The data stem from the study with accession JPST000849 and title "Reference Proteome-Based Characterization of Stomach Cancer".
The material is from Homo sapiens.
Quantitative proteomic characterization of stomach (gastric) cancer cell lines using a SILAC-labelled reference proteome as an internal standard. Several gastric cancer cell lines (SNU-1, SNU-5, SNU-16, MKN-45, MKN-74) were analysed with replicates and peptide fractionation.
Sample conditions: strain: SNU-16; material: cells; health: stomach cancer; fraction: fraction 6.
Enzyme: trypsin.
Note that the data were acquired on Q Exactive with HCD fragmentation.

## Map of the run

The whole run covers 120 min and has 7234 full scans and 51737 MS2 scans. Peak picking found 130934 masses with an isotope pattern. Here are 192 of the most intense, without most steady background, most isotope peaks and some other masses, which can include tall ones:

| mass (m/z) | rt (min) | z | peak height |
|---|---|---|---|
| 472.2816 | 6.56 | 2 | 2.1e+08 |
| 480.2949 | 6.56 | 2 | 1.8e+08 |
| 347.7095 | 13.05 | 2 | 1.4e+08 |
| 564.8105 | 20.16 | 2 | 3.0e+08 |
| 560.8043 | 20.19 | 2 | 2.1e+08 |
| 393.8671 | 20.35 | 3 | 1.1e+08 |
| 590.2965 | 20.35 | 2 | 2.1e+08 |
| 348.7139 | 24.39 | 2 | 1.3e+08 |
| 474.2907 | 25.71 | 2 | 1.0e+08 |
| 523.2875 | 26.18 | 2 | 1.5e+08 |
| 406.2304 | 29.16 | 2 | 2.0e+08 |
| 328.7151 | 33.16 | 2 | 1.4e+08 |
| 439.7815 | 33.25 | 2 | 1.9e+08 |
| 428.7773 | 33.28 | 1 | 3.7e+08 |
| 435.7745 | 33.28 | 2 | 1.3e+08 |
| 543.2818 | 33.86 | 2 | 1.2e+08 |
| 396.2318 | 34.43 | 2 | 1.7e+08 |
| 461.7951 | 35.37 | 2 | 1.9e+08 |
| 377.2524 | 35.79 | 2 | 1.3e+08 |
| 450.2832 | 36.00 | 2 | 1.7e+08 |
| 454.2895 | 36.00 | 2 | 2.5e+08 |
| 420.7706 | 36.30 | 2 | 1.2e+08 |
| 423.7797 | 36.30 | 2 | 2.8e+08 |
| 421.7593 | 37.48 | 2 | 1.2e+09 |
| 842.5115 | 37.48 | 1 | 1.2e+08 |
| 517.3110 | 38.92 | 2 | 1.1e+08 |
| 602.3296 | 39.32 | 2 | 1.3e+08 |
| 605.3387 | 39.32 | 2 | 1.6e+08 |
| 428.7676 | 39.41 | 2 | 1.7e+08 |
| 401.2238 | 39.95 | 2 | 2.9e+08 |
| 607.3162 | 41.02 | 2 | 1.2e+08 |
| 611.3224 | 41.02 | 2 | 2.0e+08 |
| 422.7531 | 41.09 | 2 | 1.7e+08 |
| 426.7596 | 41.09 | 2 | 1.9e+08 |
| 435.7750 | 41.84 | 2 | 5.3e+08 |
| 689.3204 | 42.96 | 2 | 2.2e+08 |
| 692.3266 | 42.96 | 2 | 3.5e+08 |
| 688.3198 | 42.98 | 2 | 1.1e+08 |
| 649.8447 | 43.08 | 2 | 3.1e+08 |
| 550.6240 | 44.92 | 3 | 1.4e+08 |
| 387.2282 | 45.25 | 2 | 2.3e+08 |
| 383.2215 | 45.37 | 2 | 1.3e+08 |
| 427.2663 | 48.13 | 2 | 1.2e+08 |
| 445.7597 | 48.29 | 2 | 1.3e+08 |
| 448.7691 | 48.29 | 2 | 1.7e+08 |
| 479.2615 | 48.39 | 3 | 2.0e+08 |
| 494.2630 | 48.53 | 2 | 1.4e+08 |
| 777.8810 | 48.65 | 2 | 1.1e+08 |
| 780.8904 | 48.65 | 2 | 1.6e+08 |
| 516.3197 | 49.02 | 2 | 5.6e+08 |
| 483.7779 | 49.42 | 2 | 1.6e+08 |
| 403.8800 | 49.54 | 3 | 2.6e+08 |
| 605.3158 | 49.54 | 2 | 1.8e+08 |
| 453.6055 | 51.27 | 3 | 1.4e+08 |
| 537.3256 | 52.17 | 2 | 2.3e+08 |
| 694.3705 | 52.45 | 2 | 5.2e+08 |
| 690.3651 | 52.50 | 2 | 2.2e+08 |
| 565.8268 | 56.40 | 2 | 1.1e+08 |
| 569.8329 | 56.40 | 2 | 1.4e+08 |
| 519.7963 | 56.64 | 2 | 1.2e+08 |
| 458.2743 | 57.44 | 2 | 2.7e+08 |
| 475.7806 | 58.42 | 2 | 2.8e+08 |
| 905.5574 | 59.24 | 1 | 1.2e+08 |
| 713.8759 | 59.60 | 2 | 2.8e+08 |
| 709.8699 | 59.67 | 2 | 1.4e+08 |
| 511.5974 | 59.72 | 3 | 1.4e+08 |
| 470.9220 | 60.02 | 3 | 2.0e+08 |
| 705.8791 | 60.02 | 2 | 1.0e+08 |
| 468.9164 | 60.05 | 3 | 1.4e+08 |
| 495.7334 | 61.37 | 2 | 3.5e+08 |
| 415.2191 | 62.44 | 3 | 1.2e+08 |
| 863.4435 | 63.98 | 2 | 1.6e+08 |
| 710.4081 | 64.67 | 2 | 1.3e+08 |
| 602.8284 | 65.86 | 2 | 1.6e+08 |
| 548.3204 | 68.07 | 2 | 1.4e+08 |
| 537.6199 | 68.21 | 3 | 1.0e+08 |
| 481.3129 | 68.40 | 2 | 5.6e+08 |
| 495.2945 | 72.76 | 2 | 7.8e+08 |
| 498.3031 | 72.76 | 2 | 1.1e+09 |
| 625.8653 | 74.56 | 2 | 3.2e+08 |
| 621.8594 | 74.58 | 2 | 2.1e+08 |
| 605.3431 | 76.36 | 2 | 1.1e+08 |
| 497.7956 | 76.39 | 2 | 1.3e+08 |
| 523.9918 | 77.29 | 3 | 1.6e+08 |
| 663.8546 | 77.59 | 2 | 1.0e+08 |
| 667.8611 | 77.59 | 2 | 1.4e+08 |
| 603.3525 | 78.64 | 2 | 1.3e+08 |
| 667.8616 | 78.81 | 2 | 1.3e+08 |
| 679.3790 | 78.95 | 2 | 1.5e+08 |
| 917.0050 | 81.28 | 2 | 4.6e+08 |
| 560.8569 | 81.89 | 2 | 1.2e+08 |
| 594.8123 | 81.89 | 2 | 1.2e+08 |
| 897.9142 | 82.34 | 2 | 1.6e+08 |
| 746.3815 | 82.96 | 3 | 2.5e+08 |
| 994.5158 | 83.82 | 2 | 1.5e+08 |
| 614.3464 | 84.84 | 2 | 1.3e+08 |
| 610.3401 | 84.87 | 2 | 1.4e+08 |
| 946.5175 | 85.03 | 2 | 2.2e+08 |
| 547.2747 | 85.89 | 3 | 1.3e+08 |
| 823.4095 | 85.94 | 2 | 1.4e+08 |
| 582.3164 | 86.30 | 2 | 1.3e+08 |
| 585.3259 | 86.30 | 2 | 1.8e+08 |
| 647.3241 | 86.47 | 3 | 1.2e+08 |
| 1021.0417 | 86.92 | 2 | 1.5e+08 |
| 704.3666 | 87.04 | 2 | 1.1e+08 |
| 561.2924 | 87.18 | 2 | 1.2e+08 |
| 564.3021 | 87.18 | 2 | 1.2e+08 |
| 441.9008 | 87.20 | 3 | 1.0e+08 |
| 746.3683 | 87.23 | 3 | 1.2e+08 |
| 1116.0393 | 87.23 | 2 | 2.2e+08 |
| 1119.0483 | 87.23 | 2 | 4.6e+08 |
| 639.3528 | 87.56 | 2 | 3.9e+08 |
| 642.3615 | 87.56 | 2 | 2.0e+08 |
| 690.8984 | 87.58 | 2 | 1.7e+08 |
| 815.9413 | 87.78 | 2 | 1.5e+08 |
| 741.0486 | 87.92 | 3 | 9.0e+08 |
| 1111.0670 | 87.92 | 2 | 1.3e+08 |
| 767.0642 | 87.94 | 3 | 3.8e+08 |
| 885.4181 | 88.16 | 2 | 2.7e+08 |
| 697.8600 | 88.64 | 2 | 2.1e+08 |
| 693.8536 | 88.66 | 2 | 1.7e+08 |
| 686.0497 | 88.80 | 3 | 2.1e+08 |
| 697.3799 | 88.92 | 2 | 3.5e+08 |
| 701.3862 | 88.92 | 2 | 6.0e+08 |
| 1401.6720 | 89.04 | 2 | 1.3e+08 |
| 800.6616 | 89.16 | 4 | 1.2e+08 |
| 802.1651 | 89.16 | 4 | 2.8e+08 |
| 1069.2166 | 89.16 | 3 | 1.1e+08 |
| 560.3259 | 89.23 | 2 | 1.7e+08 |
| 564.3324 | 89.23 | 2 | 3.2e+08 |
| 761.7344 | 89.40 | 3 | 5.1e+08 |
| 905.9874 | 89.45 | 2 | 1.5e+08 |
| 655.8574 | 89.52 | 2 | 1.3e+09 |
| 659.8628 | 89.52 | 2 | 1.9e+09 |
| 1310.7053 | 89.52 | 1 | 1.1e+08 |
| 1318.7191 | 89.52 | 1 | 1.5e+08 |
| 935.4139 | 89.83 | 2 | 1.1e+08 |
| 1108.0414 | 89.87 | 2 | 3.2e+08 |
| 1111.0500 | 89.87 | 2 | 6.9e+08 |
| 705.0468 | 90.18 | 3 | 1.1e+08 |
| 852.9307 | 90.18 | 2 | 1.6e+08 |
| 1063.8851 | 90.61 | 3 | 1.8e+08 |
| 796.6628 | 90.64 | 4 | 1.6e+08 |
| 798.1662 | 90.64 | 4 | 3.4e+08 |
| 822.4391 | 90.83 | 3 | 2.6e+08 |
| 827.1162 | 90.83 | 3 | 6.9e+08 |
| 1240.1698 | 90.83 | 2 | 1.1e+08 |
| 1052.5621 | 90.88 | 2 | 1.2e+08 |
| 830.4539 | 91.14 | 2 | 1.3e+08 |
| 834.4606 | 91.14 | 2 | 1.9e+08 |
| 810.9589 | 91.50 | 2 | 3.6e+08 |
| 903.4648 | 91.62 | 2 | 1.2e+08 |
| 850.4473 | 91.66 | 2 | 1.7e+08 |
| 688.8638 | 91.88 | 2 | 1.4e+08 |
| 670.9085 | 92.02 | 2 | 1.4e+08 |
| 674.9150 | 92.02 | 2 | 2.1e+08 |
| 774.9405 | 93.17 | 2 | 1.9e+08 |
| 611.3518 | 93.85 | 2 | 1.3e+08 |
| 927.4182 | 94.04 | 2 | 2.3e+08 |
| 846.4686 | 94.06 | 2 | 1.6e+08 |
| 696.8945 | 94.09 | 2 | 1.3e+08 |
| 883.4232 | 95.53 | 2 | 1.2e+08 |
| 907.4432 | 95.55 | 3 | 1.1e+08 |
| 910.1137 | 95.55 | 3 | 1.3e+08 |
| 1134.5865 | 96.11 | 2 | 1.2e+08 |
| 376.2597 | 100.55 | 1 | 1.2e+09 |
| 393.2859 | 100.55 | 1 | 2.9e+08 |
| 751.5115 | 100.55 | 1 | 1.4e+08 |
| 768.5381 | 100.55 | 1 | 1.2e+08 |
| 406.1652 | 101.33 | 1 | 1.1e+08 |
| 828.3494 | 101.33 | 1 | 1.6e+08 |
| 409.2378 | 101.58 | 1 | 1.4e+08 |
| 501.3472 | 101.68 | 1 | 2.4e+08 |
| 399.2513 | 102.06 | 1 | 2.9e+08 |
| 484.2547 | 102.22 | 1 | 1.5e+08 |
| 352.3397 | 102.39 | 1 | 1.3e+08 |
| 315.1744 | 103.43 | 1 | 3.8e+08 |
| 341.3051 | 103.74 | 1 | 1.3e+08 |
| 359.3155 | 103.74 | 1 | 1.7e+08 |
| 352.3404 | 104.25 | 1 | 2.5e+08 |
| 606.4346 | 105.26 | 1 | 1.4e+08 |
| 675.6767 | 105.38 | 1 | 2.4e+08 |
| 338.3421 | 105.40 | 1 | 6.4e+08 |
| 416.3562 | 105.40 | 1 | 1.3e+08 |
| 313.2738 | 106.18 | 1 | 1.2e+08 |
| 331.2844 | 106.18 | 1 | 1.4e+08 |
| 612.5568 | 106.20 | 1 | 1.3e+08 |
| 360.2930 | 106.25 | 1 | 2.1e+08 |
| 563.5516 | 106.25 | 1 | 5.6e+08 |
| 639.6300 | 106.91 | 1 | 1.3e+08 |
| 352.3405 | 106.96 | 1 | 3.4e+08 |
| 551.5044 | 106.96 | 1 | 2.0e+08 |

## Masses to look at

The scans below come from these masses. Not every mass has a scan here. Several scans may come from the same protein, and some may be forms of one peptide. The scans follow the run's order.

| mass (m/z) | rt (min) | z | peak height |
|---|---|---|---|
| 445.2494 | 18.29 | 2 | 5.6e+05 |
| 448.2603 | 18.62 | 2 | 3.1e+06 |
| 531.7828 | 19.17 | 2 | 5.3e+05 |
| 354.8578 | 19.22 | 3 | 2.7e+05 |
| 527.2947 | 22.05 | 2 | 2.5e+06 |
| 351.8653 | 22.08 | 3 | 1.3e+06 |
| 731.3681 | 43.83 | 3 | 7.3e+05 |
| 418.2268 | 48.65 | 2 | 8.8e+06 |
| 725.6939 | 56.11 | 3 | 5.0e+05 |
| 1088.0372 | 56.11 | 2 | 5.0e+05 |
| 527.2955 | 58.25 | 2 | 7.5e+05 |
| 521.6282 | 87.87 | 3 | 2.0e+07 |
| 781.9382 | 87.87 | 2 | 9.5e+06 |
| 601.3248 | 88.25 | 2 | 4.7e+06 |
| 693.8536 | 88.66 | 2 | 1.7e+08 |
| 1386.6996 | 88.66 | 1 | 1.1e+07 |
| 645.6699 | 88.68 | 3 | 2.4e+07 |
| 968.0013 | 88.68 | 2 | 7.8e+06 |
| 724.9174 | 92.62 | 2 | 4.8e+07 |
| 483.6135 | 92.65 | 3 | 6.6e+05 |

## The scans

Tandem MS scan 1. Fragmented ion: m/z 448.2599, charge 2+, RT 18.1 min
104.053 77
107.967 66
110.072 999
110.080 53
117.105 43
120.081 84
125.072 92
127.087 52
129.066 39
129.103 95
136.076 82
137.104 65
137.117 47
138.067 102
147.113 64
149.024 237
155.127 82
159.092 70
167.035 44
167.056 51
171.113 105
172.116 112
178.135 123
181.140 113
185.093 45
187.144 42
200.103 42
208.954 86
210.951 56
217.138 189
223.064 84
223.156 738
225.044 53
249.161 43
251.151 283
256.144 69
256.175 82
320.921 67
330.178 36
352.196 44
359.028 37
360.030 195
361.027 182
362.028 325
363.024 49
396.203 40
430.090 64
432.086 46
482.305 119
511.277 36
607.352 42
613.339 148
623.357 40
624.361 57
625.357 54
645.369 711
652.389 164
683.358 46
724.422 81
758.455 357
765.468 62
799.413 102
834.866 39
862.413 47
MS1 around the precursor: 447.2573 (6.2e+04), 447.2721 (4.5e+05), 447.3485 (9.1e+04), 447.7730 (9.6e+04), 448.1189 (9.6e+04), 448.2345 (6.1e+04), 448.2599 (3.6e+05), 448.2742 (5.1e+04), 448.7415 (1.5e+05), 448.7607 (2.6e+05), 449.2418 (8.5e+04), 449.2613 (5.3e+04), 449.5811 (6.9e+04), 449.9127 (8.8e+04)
Matched peaks: 181.140 [y1], 482.305 [y4], 645.369 [y5], 758.455 [y6], 251.151 [b2], 352.196 [y3-NH3], 396.203 [b3-H2O], 223.156 [a2], 110.072 [imm H], 136.076 [imm Y]
Best candidate: HIYLSTR[Label:13C(6)]
Certainty: 0.95
Alternatives: nothing close

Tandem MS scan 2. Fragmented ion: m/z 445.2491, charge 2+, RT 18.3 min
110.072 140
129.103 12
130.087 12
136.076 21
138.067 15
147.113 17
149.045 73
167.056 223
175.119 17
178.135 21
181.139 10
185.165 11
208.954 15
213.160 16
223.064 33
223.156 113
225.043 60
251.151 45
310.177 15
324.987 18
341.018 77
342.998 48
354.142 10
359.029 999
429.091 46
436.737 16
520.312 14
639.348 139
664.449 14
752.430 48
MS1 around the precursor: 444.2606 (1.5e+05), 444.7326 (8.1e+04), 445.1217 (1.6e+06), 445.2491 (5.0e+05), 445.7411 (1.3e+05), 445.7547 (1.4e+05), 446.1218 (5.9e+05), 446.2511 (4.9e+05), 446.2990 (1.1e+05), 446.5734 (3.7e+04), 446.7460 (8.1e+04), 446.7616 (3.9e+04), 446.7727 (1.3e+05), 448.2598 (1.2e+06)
Against scan 1, this peptide measures about 6.02 Da lighter. Recurring here: scan 1's b2. Shifted by that mass: that scan's y1 to 175.119, y5 to 639.348, y6 to 752.430.
Matched peaks: 175.119 [y1], 639.348 [y5], 752.430 [y6], 251.151 [b2], 223.156 [a2], 436.737 [precursor-NH3^2], 110.072 [imm H], 136.076 [imm Y]
Best candidate: HIYLSTR
Certainty: 0.90
Alternatives: nothing close

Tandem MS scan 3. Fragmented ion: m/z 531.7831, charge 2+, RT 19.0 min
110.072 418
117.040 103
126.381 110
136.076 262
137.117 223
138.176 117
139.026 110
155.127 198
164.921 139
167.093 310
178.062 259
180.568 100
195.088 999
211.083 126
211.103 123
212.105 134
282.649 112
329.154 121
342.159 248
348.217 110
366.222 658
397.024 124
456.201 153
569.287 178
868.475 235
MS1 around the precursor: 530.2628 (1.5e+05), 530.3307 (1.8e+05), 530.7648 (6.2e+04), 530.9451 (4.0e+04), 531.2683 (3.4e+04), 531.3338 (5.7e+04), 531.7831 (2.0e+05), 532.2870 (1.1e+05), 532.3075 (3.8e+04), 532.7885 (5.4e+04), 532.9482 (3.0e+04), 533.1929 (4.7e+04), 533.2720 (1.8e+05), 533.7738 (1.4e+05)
Matched peaks: 155.127 [y1], 366.222 [y3], 868.475 [y7], 195.088 [b2], 342.159 [b3], 456.201 [b4], 569.287 [b5], 137.117 [y1-H2O], 167.093 [a2], 212.105 [internal-PN], 110.072 [imm H]
Best candidate: GHFNIQPNK[Label:13C(6)15N(2)]
Certainty: 0.99
Alternatives: nothing close

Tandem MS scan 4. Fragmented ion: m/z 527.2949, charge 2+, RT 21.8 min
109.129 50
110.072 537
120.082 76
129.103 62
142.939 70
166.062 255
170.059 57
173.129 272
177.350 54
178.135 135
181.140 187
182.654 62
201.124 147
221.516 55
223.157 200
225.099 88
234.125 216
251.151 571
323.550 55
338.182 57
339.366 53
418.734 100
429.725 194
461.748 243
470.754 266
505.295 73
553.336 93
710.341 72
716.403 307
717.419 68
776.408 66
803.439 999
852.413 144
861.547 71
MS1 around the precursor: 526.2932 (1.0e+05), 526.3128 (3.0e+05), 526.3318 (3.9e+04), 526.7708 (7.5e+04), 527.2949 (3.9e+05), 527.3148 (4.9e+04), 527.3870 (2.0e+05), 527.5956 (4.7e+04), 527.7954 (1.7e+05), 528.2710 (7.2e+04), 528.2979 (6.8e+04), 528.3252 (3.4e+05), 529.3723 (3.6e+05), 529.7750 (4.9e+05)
Matched peaks: 181.140 [y1], 553.336 [y5], 716.403 [y6], 803.439 [y7], 470.754 [y8^2], 251.151 [b2], 338.182 [b3], 461.748 [y8-H2O^2], 223.157 [a2], 173.129 [internal-SI-CO], 201.124 [internal-SI], 225.099 [internal-HS], 110.072 [imm H]
Best candidate: LHSYATSIR[Label:13C(6)]
Certainty: 0.99
Alternatives: nothing close

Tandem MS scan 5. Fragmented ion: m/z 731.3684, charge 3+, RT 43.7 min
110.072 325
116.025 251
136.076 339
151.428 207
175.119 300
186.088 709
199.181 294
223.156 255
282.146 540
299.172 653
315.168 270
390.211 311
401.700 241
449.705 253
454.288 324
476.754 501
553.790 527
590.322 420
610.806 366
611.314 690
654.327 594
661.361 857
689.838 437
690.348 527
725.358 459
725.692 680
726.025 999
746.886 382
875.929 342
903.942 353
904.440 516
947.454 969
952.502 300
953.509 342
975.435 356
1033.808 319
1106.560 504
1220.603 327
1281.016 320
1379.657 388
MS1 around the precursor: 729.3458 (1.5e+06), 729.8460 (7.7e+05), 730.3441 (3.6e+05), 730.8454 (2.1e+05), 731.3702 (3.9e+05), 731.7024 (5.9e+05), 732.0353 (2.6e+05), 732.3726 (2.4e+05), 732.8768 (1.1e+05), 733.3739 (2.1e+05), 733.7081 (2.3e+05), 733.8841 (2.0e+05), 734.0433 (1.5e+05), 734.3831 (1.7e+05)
Matched peaks: 175.119 [y1], 390.211 [y3], 590.322 [y5], 661.361 [y6], 952.502 [y9], 476.754 [y9^2], 1106.560 [y11], 553.790 [y11^2], 1220.603 [y13], 610.806 [y13^2], 654.327 [y14^2], 689.838 [y15^2], 903.942 [y21^2], 947.454 [y22^2], 186.088 [b2], 299.172 [b3], 282.146 [b3-NH3], 725.358 [precursor-H2O^3], 725.692 [precursor-NH3^3], 315.168 [internal-GLSG], 110.072 [imm H], 726.025 [precursor-NH3^3+i], 904.440 [y21^2+i], 953.509 [y9+i]
Best candidate: QGLSGGGGSLASGGPGPGHASLSQR
Certainty: 0.99
Alternatives: nothing close

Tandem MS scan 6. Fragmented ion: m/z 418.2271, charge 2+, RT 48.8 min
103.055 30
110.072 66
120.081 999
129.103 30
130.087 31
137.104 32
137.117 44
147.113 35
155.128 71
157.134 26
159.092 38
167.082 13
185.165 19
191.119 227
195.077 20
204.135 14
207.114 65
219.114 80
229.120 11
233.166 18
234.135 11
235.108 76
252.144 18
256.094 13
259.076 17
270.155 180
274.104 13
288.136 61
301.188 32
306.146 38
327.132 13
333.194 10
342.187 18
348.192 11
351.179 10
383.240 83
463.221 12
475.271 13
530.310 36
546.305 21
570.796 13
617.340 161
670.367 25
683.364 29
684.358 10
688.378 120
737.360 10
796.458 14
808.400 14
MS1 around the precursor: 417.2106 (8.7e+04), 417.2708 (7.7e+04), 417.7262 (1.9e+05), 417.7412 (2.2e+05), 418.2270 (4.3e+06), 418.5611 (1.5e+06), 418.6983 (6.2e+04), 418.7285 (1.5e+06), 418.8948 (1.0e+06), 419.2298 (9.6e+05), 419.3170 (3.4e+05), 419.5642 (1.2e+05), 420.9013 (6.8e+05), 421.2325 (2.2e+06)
Matched peaks: 530.310 [y4], 617.340 [y5], 688.378 [y6], 219.114 [b2], 306.146 [b3], 670.367 [y6-H2O], 288.136 [b3-H2O], 191.119 [a2], 120.081 [imm F]
Best candidate: FASNIQR
Certainty: 0.75
Alternatives: nothing close

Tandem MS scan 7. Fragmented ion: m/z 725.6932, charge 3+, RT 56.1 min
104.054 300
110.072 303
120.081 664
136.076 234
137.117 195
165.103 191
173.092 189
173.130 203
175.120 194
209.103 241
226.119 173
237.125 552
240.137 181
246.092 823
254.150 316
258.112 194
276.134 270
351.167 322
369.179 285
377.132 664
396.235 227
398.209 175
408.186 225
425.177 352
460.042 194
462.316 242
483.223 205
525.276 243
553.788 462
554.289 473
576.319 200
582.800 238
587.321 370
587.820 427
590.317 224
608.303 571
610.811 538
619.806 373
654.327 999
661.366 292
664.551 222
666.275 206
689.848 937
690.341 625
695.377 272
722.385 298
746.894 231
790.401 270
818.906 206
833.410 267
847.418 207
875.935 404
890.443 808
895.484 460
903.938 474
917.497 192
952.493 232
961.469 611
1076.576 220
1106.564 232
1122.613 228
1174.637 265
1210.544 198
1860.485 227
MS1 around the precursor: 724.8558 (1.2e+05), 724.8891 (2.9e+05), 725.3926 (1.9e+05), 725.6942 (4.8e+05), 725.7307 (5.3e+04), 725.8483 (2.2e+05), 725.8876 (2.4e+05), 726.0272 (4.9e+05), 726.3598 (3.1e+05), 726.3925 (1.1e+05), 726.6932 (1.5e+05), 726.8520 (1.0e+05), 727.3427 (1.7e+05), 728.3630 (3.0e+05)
Compared with scan 5, this peptide measures about 17.03 Da lighter. Shared peaks include scan 5's y6, y9, y11, y11^2, y13^2, y14^2, y15^2 and y21^2.
Matched peaks: 175.120 [y1], 590.317 [y5], 661.366 [y6], 952.493 [y9], 1106.564 [y11], 553.788 [y11^2], 610.811 [y13^2], 654.327 [y14^2], 689.848 [y15^2], 903.938 [y21^2], 369.179 [b4], 483.223 [b6], 351.167 [b4-H2O], 408.186 [b5-H2O], 666.275 [b9-H2O], 254.150 [a3], 110.072 [imm H], 554.289 [y11^2+i]
Best candidate: [Gln->pyro-Glu]-QGLSGGGGSLASGGPGPGHASLSQR
Certainty: 0.90
Alternatives: nothing close

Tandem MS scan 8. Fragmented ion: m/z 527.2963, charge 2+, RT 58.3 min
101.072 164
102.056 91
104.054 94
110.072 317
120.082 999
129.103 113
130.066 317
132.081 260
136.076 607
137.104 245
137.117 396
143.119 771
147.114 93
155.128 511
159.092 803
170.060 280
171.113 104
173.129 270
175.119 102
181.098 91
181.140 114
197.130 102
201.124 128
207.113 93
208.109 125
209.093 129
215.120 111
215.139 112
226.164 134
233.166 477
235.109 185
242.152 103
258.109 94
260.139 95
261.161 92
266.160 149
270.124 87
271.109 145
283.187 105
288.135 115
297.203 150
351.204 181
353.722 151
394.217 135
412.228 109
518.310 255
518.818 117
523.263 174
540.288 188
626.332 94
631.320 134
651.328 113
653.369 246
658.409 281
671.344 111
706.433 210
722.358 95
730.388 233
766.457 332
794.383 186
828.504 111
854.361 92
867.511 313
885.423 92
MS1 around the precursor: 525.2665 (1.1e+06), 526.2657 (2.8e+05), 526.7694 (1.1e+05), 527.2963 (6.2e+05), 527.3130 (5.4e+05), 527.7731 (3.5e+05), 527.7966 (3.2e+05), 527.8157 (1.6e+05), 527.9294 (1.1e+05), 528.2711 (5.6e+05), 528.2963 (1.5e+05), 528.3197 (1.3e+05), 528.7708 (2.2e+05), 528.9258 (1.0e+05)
Matched peaks: 155.128 [y1], 283.187 [y2], 412.228 [y3], 540.288 [y4], 653.369 [y5], 766.457 [y6], 867.511 [y7], 288.135 [b2], 137.117 [y1-H2O], 266.160 [y2-NH3], 394.217 [y3-H2O], 523.263 [y4-NH3], 270.124 [b2-H2O], 260.139 [a2], 101.072 [imm Q], 102.056 [imm E], 159.092 [imm W]
Best candidate: WTLLQEQK[Label:13C(6)15N(2)]
Certainty: 0.99
Alternatives: nothing close

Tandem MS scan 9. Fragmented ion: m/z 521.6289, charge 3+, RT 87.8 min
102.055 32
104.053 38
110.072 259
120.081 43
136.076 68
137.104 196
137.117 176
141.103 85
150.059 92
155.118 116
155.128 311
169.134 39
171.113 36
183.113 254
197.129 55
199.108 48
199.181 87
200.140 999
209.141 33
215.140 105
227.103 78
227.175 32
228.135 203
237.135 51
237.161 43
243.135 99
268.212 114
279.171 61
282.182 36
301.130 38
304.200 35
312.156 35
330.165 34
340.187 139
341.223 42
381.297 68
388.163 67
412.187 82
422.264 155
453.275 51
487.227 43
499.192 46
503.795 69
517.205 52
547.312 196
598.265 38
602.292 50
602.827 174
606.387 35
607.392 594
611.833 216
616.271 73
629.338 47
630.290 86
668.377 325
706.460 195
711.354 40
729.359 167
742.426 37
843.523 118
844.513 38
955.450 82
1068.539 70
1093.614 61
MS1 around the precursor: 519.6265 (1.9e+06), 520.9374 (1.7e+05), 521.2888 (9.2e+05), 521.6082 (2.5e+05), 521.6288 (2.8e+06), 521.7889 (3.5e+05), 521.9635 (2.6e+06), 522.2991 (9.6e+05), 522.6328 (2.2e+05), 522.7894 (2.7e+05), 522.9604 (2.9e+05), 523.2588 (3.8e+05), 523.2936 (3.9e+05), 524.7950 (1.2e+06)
Matched peaks: 155.128 [y1], 268.212 [y2], 381.297 [y3], 607.392 [y5], 304.200 [y5^2], 706.460 [y6], 843.523 [y7], 422.264 [y7^2], 503.795 [y8^2], 1093.614 [y9], 547.312 [y9^2], 611.833 [y10^2], 668.377 [y11^2], 228.135 [b2], 341.223 [b3], 137.117 [y1-H2O], 602.827 [y10-H2O^2], 200.140 [a2], 169.134 [internal-VP-CO], 197.129 [internal-VP], 199.108 [internal-PE-CO], 199.181 [internal-LL-CO], 209.141 [internal-HV-CO], 215.140 [internal-LE-CO], 227.103 [internal-PE], 227.175 [internal-LL], 237.135 [internal-HV], 243.135 [internal-LE], 301.130 [internal-YH], 312.156 [internal-LES-H2O], 330.165 [internal-LES], 340.187 [internal-PEL], 388.163 [internal-SYH], 453.275 [internal-PELI], 517.205 [internal-ESYH], 102.055 [imm E], 110.072 [imm H], 136.076 [imm Y]
Best candidate: NLLESYHVPELIK[Label:13C(6)15N(2)]
Certainty: 0.99
Alternatives: nothing close

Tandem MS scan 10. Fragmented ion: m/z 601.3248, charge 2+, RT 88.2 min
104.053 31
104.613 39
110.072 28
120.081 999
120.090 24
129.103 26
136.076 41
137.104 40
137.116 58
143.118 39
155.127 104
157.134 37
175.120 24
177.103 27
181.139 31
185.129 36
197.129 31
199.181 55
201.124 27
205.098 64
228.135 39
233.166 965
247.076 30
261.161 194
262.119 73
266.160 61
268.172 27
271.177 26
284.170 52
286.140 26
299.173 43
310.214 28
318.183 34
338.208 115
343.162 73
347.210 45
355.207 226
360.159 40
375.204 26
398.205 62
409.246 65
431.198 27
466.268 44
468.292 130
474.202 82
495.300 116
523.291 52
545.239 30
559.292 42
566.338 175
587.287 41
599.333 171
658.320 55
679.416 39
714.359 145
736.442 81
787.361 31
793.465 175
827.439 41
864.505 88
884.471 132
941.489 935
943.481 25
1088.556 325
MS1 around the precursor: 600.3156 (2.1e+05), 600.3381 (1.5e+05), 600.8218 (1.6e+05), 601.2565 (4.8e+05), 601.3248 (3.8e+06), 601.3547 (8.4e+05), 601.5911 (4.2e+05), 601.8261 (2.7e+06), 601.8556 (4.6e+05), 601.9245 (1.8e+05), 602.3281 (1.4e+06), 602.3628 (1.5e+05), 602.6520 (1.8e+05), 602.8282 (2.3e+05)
Matched peaks: 155.127 [y1], 284.170 [y2], 355.207 [y3], 468.292 [y4], 599.333 [y5], 714.359 [y6], 827.439 [y7], 884.471 [y8], 941.489 [y9], 1088.556 [y10], 261.161 [b2], 318.183 [b3], 375.204 [b4], 137.116 [y1-H2O], 266.160 [y2-H2O], 233.166 [a2], 347.210 [a4], 157.134 [internal-LA-CO], 177.103 [internal-FG-CO], 185.129 [internal-LA], 205.098 [internal-FG], 228.135 [internal-GGL], 247.076 [internal-DM], 262.119 [internal-FGG], 286.140 [internal-GLD], 343.162 [internal-GGLD], 360.159 [internal-LDM], 431.198 [internal-DMLA], 104.053 [imm M], 120.081 [imm F]
Best candidate: IFGGLDMLAEK[Label:13C(6)15N(2)]
Certainty: 0.99
Alternatives: nothing close

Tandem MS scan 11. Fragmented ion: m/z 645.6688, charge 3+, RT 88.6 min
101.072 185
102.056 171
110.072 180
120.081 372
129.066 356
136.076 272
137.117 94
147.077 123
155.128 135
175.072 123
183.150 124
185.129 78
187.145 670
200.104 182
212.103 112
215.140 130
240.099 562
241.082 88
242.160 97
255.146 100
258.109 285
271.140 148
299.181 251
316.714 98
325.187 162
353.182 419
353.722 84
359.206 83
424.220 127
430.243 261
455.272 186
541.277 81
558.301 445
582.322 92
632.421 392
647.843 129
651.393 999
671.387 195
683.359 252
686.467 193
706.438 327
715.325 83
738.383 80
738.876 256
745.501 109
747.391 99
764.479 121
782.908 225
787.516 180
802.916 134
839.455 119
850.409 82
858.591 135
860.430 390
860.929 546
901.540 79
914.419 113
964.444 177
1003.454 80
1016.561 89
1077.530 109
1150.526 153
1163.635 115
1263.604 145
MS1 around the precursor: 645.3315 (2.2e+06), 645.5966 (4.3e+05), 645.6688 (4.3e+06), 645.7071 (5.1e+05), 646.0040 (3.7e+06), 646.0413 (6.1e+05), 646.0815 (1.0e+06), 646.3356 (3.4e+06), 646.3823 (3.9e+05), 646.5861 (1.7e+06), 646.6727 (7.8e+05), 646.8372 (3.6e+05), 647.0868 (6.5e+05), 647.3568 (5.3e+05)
Matched peaks: 155.128 [y1], 242.160 [y2], 299.181 [y3], 455.272 [y5], 651.393 [y7], 764.479 [y8], 901.540 [y9], 1016.561 [y10], 1163.635 [y11], 582.322 [y11^2], 647.843 [y12^2], 683.359 [y13^2], 747.391 [y14^2], 782.908 [y15^2], 839.455 [y16^2], 258.109 [b2], 137.117 [y1-H2O], 738.383 [y14-H2O^2], 738.876 [y14-NH3^2], 240.099 [b2-H2O], 241.082 [b2-NH3], 353.182 [b3-H2O], 424.220 [b4-H2O], 102.056 [a1], 185.129 [internal-LA], 200.104 [internal-AQ], 271.140 [internal-AQA], 101.072 [imm Q], 110.072 [imm H], 120.081 [imm F]
Best candidate: EQLAQAMFDHIPVGVGSK[Label:13C(6)15N(2)]
Certainty: 0.99
Alternatives: nothing close

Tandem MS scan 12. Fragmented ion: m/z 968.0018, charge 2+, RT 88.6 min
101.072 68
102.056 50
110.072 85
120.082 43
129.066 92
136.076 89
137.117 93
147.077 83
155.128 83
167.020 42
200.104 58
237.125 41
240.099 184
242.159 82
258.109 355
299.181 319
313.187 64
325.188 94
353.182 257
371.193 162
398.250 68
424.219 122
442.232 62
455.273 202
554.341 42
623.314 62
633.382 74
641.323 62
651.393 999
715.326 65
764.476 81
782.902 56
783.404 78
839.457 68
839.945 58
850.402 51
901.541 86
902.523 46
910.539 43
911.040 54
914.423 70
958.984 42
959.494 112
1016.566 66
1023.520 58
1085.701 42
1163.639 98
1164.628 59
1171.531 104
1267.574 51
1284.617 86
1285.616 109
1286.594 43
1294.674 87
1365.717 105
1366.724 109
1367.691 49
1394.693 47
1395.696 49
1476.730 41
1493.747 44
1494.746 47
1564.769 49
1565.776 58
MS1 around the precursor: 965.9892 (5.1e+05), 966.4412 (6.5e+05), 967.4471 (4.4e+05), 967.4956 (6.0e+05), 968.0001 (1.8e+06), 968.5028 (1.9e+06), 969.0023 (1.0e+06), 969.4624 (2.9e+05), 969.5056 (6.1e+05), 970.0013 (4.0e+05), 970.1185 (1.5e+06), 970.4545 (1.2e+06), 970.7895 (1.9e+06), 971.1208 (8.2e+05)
Same neutral mass as scan 11, in a different charge state and at about the same time. Recurring here: scan 11's y5, y7, y8, y9, y10, y11, y15^2 and y16^2.
Matched peaks: 155.128 [y1], 242.159 [y2], 299.181 [y3], 398.250 [y4], 455.273 [y5], 554.341 [y6], 651.393 [y7], 764.476 [y8], 901.541 [y9], 1016.566 [y10], 1163.639 [y11], 1294.674 [y12], 1365.717 [y13], 1493.747 [y14], 782.902 [y15^2], 839.457 [y16^2], 258.109 [b2], 371.193 [b3], 442.232 [b4], 641.323 [b6], 1171.531 [b10], 1284.617 [b11], 137.117 [y1-H2O], 633.382 [y7-H2O], 1476.730 [y14-NH3], 240.099 [b2-H2O], 353.182 [b3-H2O], 424.219 [b4-H2O], 623.314 [b6-H2O], 1267.574 [b11-NH3], 102.056 [a1], 958.984 [precursor-H2O^2], 959.494 [precursor-NH3^2], 200.104 [internal-AQ], 313.187 [internal-QLA], 101.072 [imm Q], 110.072 [imm H], 120.082 [imm F], 783.404 [y15^2+i], 1285.616 [b11+i], 1366.724 [y13+i], 1494.746 [y14+i]
Best candidate: EQLAQAMFDHIPVGVGSK[Label:13C(6)15N(2)]
Certainty: 0.99
Alternatives: nothing close

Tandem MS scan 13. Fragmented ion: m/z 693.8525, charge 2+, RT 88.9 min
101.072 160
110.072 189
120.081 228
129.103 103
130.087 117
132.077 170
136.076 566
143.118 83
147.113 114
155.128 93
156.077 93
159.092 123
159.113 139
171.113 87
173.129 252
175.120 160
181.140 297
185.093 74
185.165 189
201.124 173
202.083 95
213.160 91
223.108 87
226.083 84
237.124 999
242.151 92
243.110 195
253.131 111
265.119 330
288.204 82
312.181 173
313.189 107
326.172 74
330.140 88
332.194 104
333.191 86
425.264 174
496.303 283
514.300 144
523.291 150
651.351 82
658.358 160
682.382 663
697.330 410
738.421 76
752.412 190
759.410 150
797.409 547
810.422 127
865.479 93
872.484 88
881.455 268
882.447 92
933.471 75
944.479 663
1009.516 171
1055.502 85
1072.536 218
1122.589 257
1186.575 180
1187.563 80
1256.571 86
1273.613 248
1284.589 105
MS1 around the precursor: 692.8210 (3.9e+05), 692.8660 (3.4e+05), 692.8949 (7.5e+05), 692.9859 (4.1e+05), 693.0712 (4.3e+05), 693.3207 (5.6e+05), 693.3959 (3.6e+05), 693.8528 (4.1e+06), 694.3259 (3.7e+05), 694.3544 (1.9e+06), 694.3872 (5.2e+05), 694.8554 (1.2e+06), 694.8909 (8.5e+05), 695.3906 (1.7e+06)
Matched peaks: 181.140 [y1], 312.181 [y2], 425.264 [y3], 496.303 [y4], 682.382 [y5], 797.409 [y6], 944.479 [y7], 1072.536 [y8], 1186.575 [y9], 1273.613 [y10], 201.124 [b2], 1055.502 [y8-NH3], 173.129 [a2], 330.140 [internal-SNQ], 101.072 [imm Q], 120.081 [imm F], 159.092 [imm W]
Best candidate: ISNQFDWALMR[Label:13C(6)]
Certainty: 0.99
Alternatives: nothing close

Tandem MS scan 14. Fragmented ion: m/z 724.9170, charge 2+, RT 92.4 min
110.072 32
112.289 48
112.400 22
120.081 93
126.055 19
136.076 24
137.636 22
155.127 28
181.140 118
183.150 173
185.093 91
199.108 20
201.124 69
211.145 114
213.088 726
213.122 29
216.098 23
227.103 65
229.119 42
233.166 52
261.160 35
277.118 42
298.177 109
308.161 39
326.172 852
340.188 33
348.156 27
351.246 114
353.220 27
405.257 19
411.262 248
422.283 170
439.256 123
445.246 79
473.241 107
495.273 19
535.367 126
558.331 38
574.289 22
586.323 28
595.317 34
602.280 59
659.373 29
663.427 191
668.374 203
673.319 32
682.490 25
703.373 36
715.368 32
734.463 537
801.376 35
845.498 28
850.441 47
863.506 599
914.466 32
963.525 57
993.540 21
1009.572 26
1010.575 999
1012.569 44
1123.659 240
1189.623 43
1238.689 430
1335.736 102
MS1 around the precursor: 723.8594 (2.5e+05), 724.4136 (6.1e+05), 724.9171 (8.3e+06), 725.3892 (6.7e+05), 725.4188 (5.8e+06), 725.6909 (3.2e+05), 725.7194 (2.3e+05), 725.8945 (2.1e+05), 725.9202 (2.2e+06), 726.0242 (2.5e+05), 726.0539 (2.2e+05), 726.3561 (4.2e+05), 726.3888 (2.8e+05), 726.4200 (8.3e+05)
Matched peaks: 181.140 [y1], 351.246 [y3], 422.283 [y4], 535.367 [y5], 663.427 [y6], 734.463 [y7], 863.506 [y8], 1010.575 [y9], 1123.659 [y10], 1238.689 [y11], 1335.736 [y12], 668.374 [y12^2], 211.145 [b2], 326.172 [b3], 439.256 [b4], 586.323 [b5], 715.368 [b6], 914.466 [b8], 405.257 [y4-NH3], 845.498 [y8-H2O], 993.540 [y9-NH3], 659.373 [y12-H2O^2], 308.161 [b3-H2O], 183.150 [a2], 298.177 [a3], 411.262 [a4], 558.331 [a5], 185.093 [internal-PD-CO], 201.124 [internal-DI-CO], 213.088 [internal-PD], 229.119 [internal-DI], 233.166 [internal-IF-CO], 261.160 [internal-IF], 277.118 [internal-FE], 348.156 [internal-FEA], 473.241 [internal-PDIF], 602.280 [internal-PDIFE], 673.319 [internal-PDIFEA], 120.081 [imm F]
Best candidate: LPDIFEAQIAGLR[Label:13C(6)]
Certainty: 0.99
Alternatives: nothing close

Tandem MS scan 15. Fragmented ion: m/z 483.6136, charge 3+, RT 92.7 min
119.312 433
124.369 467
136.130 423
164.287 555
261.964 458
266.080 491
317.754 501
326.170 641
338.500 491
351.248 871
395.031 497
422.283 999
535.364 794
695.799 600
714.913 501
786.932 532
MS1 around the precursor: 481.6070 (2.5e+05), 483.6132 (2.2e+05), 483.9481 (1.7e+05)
Same neutral mass as scan 14, in a different charge state and at about the same time. Recurring here: that scan's b3, y3, y4 and y5.
Matched peaks: 351.248 [y3], 422.283 [y4], 535.364 [y5], 326.170 [b3]
Best candidate: LPDIFEAQIAGLR[Label:13C(6)]
Certainty: 0.85
Alternatives: nothing close

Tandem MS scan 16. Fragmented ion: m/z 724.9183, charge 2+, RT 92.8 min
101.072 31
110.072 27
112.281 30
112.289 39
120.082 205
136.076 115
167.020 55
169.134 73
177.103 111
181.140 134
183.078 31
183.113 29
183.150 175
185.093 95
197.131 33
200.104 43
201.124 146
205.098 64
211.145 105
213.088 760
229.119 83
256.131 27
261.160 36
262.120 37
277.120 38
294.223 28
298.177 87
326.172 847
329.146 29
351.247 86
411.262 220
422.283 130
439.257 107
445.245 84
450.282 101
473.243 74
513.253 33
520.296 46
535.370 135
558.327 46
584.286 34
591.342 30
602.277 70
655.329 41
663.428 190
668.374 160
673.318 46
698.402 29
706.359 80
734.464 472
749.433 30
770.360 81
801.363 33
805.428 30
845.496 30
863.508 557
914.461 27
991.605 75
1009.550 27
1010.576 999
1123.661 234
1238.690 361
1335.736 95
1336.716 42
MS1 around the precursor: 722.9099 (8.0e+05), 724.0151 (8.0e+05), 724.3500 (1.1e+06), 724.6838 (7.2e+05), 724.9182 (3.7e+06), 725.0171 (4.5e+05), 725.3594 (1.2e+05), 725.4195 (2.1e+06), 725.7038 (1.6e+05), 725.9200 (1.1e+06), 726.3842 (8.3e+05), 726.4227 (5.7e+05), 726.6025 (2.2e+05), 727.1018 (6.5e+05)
The same precursor as scan 14 and at about the same time. Recurring here: scan 14's y6, y7, y8, y9, y10, y11, y12 and y12^2.
Matched peaks: 181.140 [y1], 294.223 [y2], 351.247 [y3], 422.283 [y4], 535.370 [y5], 663.428 [y6], 734.464 [y7], 863.508 [y8], 1010.576 [y9], 1123.661 [y10], 1238.690 [y11], 1335.736 [y12], 668.374 [y12^2], 211.145 [b2], 326.172 [b3], 439.257 [b4], 914.461 [b8], 845.496 [y8-H2O], 1009.550 [b9-H2O], 183.150 [a2], 298.177 [a3], 411.262 [a4], 185.093 [internal-PD-CO], 200.104 [internal-AQ], 201.124 [internal-DI-CO], 213.088 [internal-PD], 229.119 [internal-DI], 261.160 [internal-IF], 277.120 [internal-FE], 329.146 [internal-EAQ], 473.243 [internal-PDIF], 673.318 [internal-PDIFEA], 101.072 [imm Q], 120.082 [imm F]
Best candidate: LPDIFEAQIAGLR[Label:13C(6)]
Certainty: 0.99
Alternatives: nothing close

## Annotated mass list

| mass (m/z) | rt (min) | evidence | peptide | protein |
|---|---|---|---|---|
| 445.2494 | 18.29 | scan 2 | HIYLSTR | CYB5R1 |
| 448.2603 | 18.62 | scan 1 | HIYLSTR[Label:13C(6)] | CYB5R1 |
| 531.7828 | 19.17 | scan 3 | GHFNIQPNK[Label:13C(6)15N(2)] | CYB5R1 |
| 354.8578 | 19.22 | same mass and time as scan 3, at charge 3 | GHFNIQPNK[Label:13C(6)15N(2)] | CYB5R1 |
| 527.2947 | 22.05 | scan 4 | LHSYATSIR[Label:13C(6)] | IDH3G |
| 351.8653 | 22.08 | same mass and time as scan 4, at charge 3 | LHSYATSIR[Label:13C(6)] | IDH3G |
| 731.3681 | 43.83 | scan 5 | QGLSGGGGSLASGGPGPGHASLSQR | TRPM4 |
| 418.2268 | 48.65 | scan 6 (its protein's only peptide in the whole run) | FASNIQR (uncertain) | DNAH10, if the peptide is right (rests on one peptide) |
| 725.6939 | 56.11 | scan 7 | [Gln->pyro-Glu]-QGLSGGGGSLASGGPGPGHASLSQR | TRPM4 |
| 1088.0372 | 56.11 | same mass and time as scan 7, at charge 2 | [Gln->pyro-Glu]-QGLSGGGGSLASGGPGPGHASLSQR | TRPM4 |
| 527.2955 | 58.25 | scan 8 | WTLLQEQK[Label:13C(6)15N(2)] | KRT7 (or a close relative) |
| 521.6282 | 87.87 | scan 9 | NLLESYHVPELIK[Label:13C(6)15N(2)] | LRPPRC |
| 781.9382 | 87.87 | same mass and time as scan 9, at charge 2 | NLLESYHVPELIK[Label:13C(6)15N(2)] | LRPPRC |
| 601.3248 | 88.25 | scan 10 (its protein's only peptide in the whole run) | IFGGLDMLAEK[Label:13C(6)15N(2)] | ANP32B (rests on one peptide) |
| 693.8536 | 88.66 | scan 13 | ISNQFDWALMR[Label:13C(6)] | LRPPRC |
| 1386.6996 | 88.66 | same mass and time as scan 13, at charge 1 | ISNQFDWALMR[Label:13C(6)] | LRPPRC |
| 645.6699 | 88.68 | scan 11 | EQLAQAMFDHIPVGVGSK[Label:13C(6)15N(2)] | RTCB |
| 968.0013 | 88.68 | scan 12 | EQLAQAMFDHIPVGVGSK[Label:13C(6)15N(2)] | RTCB |
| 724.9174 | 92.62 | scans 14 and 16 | LPDIFEAQIAGLR[Label:13C(6)] | KRT7 (or a close relative) |
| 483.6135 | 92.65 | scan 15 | LPDIFEAQIAGLR[Label:13C(6)] | KRT7 (or a close relative) |

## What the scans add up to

- Scans 1, 2 and 3: 2 peptides of NADH-cytochrome b5 reductase 1 (CYB5R1, Q9UHQ9). These scans cover residues 82-88 and 159-167 of its 305 residues.
- Scans 8, 14, 15 and 16: 2 peptides of Keratin, type II cytoskeletal 7 (KRT7, P08729). These scans cover residues 123-130 and 137-149 of its 469 residues.
- Scans 9 and 13: 2 peptides of Leucine-rich PPR motif-containing protein, mitochondrial (LRPPRC, P42704). These scans cover residues 79-89 and 628-640 of its 1394 residues.